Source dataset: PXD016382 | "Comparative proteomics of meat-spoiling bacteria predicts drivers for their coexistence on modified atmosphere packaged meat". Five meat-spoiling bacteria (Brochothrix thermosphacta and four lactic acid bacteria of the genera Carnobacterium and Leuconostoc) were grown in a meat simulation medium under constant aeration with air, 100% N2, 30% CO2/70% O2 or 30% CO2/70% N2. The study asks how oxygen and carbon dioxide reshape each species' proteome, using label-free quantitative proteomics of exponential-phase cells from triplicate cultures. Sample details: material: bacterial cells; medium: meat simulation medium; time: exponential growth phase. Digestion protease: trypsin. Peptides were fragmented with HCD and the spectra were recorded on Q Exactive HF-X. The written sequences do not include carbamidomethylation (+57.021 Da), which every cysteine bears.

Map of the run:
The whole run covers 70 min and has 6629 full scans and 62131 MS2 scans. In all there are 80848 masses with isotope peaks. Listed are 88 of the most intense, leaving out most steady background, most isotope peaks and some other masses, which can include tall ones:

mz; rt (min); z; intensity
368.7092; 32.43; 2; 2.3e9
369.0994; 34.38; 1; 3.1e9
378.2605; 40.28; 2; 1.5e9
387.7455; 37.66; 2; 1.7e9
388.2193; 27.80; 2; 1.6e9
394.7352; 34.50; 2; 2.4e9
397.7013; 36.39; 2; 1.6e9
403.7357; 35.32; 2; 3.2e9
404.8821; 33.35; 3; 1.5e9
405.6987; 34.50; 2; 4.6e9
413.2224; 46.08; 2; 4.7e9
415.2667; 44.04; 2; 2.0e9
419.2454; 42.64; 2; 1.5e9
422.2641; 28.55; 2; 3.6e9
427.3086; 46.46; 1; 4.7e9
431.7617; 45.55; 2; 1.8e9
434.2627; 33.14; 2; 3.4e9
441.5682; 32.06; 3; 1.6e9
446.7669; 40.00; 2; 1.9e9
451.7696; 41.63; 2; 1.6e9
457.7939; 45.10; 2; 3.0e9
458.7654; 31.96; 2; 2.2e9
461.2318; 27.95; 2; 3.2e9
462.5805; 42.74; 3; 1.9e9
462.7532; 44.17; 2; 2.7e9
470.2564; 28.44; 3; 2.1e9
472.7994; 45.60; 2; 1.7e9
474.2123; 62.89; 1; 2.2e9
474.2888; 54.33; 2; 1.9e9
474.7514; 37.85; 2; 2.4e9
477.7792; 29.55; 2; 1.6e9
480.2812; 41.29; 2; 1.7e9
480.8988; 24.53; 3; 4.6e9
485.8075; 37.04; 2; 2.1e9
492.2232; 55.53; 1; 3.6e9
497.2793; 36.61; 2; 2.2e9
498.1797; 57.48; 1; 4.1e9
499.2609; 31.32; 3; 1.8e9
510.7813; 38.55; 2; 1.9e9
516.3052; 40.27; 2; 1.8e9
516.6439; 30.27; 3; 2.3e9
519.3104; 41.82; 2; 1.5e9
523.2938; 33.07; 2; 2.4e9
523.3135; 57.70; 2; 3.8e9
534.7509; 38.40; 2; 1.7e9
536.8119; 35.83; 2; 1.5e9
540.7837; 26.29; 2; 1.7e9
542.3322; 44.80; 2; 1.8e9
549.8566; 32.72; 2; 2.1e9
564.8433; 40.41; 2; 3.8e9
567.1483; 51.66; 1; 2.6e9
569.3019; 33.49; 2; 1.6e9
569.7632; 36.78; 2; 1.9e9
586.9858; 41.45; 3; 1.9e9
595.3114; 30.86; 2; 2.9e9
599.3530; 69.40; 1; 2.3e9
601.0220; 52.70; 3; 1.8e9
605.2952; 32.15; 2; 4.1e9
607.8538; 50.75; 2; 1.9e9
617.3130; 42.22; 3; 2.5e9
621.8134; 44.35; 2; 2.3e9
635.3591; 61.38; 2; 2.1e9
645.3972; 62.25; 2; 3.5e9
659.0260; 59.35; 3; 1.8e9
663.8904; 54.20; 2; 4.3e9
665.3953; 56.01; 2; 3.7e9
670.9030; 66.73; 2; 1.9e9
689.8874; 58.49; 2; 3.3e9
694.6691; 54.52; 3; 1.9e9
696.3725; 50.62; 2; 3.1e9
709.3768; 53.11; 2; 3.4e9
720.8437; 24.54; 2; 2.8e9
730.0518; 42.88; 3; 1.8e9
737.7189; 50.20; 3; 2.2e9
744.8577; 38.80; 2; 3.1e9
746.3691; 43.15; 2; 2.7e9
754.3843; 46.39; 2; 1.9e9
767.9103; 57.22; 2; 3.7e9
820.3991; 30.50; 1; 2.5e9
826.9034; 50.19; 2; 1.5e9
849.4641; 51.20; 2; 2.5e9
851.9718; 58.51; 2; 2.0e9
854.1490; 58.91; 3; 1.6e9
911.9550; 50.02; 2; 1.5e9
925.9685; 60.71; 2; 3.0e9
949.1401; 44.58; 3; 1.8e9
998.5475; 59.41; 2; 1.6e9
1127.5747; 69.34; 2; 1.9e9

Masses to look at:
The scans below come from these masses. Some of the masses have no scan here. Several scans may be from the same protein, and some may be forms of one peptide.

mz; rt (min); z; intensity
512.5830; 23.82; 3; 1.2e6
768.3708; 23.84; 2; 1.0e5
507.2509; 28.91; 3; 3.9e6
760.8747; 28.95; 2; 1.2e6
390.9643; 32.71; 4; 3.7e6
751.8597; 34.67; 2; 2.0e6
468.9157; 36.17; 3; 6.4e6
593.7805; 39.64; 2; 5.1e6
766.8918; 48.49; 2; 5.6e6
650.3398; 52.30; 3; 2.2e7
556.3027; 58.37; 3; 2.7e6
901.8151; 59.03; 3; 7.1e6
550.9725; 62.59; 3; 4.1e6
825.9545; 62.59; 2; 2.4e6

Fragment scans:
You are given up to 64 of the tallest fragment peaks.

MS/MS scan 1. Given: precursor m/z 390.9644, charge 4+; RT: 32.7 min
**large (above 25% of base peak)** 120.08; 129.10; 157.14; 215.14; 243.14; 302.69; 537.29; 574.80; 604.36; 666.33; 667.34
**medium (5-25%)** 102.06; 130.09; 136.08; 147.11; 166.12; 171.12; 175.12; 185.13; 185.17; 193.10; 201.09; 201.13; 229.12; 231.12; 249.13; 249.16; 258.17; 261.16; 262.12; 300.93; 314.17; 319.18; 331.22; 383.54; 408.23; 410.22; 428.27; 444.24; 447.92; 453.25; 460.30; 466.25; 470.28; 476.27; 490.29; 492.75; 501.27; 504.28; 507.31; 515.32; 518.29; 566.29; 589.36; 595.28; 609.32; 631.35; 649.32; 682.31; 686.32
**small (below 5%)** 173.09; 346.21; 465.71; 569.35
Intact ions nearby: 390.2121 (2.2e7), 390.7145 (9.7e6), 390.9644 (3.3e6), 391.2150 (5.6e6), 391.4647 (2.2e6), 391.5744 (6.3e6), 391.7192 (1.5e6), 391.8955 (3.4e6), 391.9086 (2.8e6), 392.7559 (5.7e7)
Proposed peptide: VEAIFNSKPEDRR [very strong, 99%]
From: Chromosome partition protein Smc (smc, A0AAW9JV18)
What each peak is:
120.08 imm. F
574.80 y9(2+)
501.27 y8(2+)
175.12 y1
201.13 a2
102.06 imm. E
566.29 y9-NH3(2+)
444.24 y7(2+)
631.35 y10(2+)
331.22 y2
229.12 b2
166.12 y2(2+)
383.54 y9(3+)
492.75 y8-NH3(2+)
Another precursor seems to contribute: IEAFSGR (2+, m/z 390.21): b2 243.14, y3 319.18, y4 466.25, y5 537.29, y6 666.33

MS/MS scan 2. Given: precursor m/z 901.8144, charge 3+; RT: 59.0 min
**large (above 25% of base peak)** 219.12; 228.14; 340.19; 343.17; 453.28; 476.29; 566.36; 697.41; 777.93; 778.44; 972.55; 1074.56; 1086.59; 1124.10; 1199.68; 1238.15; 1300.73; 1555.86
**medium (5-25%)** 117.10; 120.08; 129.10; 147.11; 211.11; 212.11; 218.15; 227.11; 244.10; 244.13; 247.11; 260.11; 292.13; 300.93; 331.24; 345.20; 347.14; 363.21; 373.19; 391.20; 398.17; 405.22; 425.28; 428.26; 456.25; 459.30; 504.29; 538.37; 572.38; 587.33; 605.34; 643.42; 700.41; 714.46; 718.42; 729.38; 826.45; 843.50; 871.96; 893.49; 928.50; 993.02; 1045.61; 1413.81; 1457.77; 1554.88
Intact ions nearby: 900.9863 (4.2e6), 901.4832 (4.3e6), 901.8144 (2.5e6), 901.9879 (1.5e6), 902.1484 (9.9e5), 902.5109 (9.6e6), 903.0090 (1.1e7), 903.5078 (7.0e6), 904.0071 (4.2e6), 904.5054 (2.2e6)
Proposed peptide: VQDIVYELEDQIEPLREQSSIAK picked at isotope +1 [strong, 90%]
From: Chromosome partition protein Smc (smc, A0AAW9JV18)
What each peak is:
343.17 b3
453.28 internal IEPL
340.19 internal IEP
1074.56 y18(2+)
228.14 b2
1238.15 y21(2+)
1124.10 y19(2+)
456.25 b4
218.15 y2
147.11 y1
373.19 y7-NH3(2+)
993.02 y17(2+)
331.24 y3
211.11 b2-NH3
428.26 a4
129.10 y1-H2O
928.50 y16(2+)
871.96 y15(2+)

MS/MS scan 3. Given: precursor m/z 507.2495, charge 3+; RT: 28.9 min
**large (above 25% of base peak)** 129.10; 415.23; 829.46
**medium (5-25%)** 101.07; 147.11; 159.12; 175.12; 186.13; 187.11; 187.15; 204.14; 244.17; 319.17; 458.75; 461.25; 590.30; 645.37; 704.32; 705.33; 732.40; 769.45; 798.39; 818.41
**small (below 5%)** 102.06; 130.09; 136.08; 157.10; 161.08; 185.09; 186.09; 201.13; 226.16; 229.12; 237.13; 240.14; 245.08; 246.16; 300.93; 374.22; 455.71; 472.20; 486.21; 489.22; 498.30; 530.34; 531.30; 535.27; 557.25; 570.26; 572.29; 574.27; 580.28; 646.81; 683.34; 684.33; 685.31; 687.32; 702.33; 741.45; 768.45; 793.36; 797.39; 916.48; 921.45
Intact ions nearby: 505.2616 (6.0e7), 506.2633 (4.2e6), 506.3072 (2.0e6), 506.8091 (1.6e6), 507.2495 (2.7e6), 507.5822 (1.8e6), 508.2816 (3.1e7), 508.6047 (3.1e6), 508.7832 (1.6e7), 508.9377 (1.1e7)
Proposed peptide: QKMDAQLDESQAR [very strong, 99%]
From: Chromosome partition protein Smc (smc, A0AAW9JV18)
What each peak is:
705.33 y6
461.25 y4
590.30 y5
818.41 y7
798.39 b7-NH3
101.07 a1
175.12 y1
374.22 y3
685.31 b6-NH3
574.27 b5
240.14 b2-NH3
684.33 b6-H2O
557.25 b5-NH3
702.33 b6
572.29 y5-H2O
246.16 y2
486.21 b4-NH3
687.32 y6-H2O
102.06 imm. E

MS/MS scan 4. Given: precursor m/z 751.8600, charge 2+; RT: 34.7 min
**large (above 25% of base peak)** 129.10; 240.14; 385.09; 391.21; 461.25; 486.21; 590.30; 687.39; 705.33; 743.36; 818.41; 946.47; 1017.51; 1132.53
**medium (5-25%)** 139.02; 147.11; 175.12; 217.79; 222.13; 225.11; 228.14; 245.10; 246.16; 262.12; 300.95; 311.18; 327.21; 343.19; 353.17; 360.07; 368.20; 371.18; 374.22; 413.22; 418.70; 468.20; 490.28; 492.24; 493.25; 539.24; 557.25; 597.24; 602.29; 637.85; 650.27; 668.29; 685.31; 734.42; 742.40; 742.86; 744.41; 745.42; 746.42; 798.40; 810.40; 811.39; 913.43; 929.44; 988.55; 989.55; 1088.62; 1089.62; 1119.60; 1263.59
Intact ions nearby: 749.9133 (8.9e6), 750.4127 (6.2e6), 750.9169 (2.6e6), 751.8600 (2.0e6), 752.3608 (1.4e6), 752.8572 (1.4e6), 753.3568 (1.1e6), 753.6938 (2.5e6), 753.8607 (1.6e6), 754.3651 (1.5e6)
Against scan 3, the neutral mass is about 17.02 Da lighter. Shared peaks include that scan's y1, y2, y3, y4, y5, y6 and y7. Moved by the same mass: scan 3's b5 to 557.25, b6 to 685.31.
Proposed peptide: (-17.03)-QKMDAQLDESQAR [very strong, 99%]
From: Chromosome partition protein Smc (smc, A0AAW9JV18)
What each peak is:
818.41 y7
705.33 y6
946.47 y8
486.21 b4
590.30 y5
240.14 b2
1017.51 y9
461.25 y4
1132.53 y10
743.36 precursor-NH3(2+)
175.12 y1
742.86 precursor-H2O(2+)
371.18 b3
1263.59 y11
557.25 b5
353.17 b3-H2O
913.43 b8
929.44 y8-NH3
222.13 b2-H2O
246.16 y2
468.20 b4-H2O
668.29 b6-NH3
685.31 b6
798.40 b7
374.22 y3
539.24 b5-H2O
343.19 a3

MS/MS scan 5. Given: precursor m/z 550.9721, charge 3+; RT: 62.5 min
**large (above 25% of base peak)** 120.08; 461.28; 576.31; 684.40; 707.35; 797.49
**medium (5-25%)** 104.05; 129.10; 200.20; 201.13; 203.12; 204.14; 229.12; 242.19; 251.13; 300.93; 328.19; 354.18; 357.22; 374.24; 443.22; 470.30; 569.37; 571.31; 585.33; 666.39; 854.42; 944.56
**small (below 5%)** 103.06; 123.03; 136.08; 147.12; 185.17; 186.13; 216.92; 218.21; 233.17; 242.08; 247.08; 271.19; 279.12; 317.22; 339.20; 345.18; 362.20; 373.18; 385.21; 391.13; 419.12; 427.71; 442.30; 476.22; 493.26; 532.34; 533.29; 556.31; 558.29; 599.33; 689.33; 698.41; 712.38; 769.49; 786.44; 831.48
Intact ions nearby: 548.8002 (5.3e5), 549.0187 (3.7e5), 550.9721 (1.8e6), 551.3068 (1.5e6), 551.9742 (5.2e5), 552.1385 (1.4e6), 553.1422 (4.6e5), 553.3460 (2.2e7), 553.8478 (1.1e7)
Proposed peptide: LKDIVDLFMDSGLGK [very strong, 99%]
From: Chromosome partition protein Smc (smc, A0AAW9JV18)
What each peak is:
120.08 imm. F
707.35 y7
576.31 y6
461.28 y5
684.40 b6
797.49 b7
129.10 y1-H2O
854.42 y8
204.14 y2
104.05 imm. M
201.13 internal DI-CO
251.13 internal FM-CO
374.24 y4
357.22 b3
229.12 internal DI
470.30 b4
944.56 b8
242.19 b2
328.19 internal DIV
569.37 b5
666.39 b6-H2O
443.22 internal DIVD
354.18 y7(2+)
186.13 y2-H2O
317.22 y3
147.12 y1
558.29 y6-H2O
427.71 y8(2+)
769.49 a7
339.20 b3-H2O
373.18 internal DSGL
391.13 internal MDSG
247.08 internal MD
279.12 internal FM

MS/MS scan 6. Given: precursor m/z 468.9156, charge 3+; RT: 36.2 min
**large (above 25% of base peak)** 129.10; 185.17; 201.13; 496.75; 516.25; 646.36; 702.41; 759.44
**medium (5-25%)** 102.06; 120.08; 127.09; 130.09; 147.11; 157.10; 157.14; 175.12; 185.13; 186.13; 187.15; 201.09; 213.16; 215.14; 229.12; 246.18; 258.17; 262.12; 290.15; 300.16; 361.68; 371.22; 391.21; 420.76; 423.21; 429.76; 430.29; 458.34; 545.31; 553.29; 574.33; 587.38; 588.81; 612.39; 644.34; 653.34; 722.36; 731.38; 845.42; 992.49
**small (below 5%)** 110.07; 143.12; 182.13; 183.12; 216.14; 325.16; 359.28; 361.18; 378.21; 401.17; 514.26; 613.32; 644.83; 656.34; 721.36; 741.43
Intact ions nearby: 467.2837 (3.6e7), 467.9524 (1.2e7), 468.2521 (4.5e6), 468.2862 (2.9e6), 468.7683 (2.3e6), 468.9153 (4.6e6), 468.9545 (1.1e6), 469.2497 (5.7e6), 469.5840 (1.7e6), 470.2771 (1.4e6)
Against scan 1, this peptide measures about 156.10 Da lighter. Shared peaks include that scan's b2 and y1. Moved by the same mass, divided by the ion's charge: that scan's y8(2+) to 423.21 (y7(2+) here), y9(2+) to 496.75 (y8(2+) here), y10(2+) to 553.29 (y9(2+) here).
Proposed peptide: VEAIFNSKPEDR [very strong, 99%]
From: Chromosome partition protein Smc (smc, A0AAW9JV18)
What each peak is:
201.13 a2
516.25 y4
496.75 y8(2+)
229.12 b2
120.08 imm. F
175.12 y1
588.81 y10(2+)
992.49 y8
845.42 y7
644.34 y5
731.38 y6
290.15 y2
553.29 y9(2+)
201.09 y3-H2O(2+)
653.34 y11(2+)
423.21 y7(2+)
102.06 imm. E
300.16 b3
644.83 y11-NH3(2+)
656.34 b6-H2O

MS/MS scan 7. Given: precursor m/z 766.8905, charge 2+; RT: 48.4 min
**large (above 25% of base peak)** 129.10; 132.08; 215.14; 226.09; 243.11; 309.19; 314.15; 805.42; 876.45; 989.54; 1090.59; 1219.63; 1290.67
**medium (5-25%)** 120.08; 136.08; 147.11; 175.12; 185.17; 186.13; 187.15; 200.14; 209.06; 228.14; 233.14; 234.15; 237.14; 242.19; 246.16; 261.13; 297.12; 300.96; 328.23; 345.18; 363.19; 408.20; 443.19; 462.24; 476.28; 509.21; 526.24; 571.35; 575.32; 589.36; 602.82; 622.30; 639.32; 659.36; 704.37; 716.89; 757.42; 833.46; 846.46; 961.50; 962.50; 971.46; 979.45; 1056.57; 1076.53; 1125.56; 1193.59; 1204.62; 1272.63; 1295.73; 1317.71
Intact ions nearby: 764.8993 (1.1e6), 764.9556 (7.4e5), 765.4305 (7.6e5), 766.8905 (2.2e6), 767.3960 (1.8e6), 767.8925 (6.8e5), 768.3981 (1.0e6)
Proposed peptide: NQAETLATEISEAR [very strong, 99%]
From: Chromosome partition protein Smc (smc, A0AAW9JV18)
What each peak is:
243.11 b2
876.45 y8
1290.67 y12
1090.59 y10
805.42 y7
989.54 y9
1219.63 y11
314.15 b3
226.09 b2-NH3
215.14 internal TL
187.15 internal TL-CO
704.37 y6
462.24 y4
246.16 y2
443.19 b4
575.32 y5
297.12 b3-NH3
175.12 y1
526.24 b5-H2O
639.32 b6-H2O

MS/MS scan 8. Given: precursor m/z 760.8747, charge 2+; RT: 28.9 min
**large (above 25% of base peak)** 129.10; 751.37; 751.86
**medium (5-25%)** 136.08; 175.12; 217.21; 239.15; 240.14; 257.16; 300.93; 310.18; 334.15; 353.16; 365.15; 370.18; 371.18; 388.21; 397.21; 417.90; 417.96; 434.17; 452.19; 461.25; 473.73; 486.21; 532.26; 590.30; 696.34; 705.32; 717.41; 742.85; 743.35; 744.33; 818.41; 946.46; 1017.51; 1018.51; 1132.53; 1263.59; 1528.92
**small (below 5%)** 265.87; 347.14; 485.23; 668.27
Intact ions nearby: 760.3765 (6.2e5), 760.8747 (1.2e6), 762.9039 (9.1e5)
Proposed peptide: QKMDAQLDESQAR picked at isotope +1 [very strong, 99%]
From: Chromosome partition protein Smc (smc, A0AAW9JV18)
What each peak is:
751.86 precursor-NH3(2+)
751.37 precursor-H2O(2+)
1263.59 y11
239.15 b2-H2O
240.14 b2-NH3
1132.53 y10
705.32 y6
818.41 y7
946.46 y8
175.12 y1
590.30 y5
1018.51 y9 iso1
371.18 b3-NH3
1017.51 y9
696.34 y12(2+)
257.16 b2
388.21 b3
461.25 y4
486.21 b4-NH3
353.16 y6(2+)
473.73 y8(2+)
485.23 b4-H2O

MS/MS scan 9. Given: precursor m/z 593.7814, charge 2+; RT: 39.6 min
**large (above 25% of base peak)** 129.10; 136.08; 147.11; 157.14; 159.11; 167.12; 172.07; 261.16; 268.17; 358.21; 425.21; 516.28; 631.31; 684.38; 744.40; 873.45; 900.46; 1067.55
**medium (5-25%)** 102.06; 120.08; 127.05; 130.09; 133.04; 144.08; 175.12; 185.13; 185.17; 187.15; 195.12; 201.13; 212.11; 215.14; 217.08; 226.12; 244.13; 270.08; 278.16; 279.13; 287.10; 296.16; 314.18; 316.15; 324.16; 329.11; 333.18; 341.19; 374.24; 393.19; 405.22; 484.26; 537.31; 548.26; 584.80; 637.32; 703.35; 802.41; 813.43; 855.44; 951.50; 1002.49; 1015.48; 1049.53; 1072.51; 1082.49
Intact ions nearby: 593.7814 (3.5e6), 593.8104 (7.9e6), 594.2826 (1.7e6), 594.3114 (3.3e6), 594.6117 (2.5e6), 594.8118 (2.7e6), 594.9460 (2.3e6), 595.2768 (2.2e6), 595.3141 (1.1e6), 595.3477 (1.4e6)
Proposed peptide: NGDSEFYLNK [very strong, 99%]
From: Chromosome partition protein Smc (smc, A0AAW9JV18)
What each peak is:
129.10 y1-H2O
261.16 y2
136.08 imm. Y
684.38 y5
147.11 y1
172.07 b2
900.46 y7
537.31 y4
120.08 imm. F
374.24 y3
130.09 y1-NH3
144.08 a2
287.10 b3
102.06 imm. E
244.13 y2-NH3
813.43 y6
1015.48 y8
1072.51 y9
270.08 b3-NH3

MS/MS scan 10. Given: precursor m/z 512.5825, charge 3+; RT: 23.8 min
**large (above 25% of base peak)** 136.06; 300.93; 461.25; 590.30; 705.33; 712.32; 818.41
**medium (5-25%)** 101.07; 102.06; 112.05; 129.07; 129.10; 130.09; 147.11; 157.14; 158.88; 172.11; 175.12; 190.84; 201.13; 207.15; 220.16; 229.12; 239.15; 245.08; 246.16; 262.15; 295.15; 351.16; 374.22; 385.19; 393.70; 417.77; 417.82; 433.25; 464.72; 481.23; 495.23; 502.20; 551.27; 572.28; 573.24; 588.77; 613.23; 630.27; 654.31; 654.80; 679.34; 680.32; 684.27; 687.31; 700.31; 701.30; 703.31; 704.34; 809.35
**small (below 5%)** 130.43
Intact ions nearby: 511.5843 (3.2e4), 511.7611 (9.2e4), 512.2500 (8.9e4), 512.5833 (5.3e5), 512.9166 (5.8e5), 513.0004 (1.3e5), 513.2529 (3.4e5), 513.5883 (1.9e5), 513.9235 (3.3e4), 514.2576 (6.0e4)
Compared with scan 3, this peptide measures about 16.00 Da heavier. Recurring here: that scan's y1, y2, y3, y4, y5, y6 and y7.
Proposed peptide: QKM(+15.99)DAQLDESQAR [very strong, 99%]
From: Chromosome partition protein Smc (smc, A0AAW9JV18)
What each peak is:
705.33 y6
590.30 y5
818.41 y7
461.25 y4
701.30 b6-NH3
175.12 y1
229.12 internal LD
101.07 a1
374.22 y3
351.16 b6-NH3(2+)
246.16 y2
201.13 internal LD-CO
704.34 y12(2+)
572.28 y5-H2O
700.31 b6-H2O
245.08 internal DE
464.72 b8-H2O(2+)
502.20 b4-NH3
687.31 y6-H2O
239.15 b2-H2O
102.06 imm. E
573.24 b5-NH3

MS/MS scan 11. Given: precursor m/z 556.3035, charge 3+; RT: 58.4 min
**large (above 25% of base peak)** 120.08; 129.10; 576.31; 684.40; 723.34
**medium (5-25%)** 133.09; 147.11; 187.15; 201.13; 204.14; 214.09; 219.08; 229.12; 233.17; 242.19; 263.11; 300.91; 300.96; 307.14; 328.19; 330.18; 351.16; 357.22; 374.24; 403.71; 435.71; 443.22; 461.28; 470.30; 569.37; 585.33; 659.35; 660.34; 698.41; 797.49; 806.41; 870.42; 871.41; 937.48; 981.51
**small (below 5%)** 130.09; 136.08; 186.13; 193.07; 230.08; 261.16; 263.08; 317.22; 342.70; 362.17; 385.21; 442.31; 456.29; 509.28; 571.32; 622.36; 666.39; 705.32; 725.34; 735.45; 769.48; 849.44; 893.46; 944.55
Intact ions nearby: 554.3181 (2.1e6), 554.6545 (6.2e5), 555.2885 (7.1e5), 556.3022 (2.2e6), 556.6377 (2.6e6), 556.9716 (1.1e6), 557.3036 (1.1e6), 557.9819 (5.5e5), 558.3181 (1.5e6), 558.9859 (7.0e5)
Compared with scan 5, this peptide measures about 15.99 Da heavier. Recurring here: scan 5's b7, b8, y1, y2, y3, y4, y5 and y6. Moved by the same mass, divided by the ion's charge: scan 5's y7 to 723.34, y7(2+) to 362.17, y8 to 870.42, y8(2+) to 435.71.
Proposed peptide: LKDIVDLFM(+15.99)DSGLGK [very strong, 99%]
From: Chromosome partition protein Smc (smc, A0AAW9JV18)
What each peak is:
120.08 imm. F
723.34 y7
129.10 y1-H2O
576.31 y6
684.40 b6
797.49 b7
204.14 y2
435.71 y8(2+)
659.35 y7-CH4SO
461.28 y5
201.13 internal DI-CO
870.42 y8
229.12 internal DI
374.24 y4
357.22 b3
330.18 y7-CH4SO(2+)
806.41 y8-CH4SO
470.30 b4
147.11 y1
569.37 b5
242.19 b2
328.19 internal DIV
233.17 internal LF-CO
403.71 y8-CH4SO(2+)
443.22 internal DIVD
317.22 y3
342.70 b6(2+)
130.09 y1-NH3
362.17 y7(2+)
186.13 y2-H2O
666.39 b6-H2O
944.55 b8
456.29 internal KDIV
261.16 internal LF
442.31 a4
263.08 internal M(+15.99)D

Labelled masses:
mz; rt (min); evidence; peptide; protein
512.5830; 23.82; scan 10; QKM(+15.99)DAQLDESQAR; smc
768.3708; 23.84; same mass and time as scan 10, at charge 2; QKM(+15.99)DAQLDESQAR; smc
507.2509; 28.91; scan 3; QKMDAQLDESQAR; smc
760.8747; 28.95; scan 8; QKMDAQLDESQAR picked at isotope +1; smc
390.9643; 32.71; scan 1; VEAIFNSKPEDRR; smc
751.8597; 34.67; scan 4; (-17.03)-QKMDAQLDESQAR; smc
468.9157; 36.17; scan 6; VEAIFNSKPEDR; smc
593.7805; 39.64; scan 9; NGDSEFYLNK; smc
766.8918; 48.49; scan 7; NQAETLATEISEAR; smc
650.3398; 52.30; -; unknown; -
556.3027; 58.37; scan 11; LKDIVDLFM(+15.99)DSGLGK; smc
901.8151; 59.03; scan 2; VQDIVYELEDQIEPLREQSSIAK picked at isotope +1; smc
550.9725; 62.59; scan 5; LKDIVDLFMDSGLGK; smc
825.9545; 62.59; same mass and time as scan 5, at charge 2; LKDIVDLFMDSGLGK; smc

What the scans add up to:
- Scans 1, 2, 3, 4, 5, 6, 7, 8, 9, 10 and 11: 7 peptides of Chromosome partition protein Smc (smc, A0AAW9JV18). These scans cover residues 107-116, 121-135, 146-158, 191-213, 246-259 and 277-289 of its 1190 residues.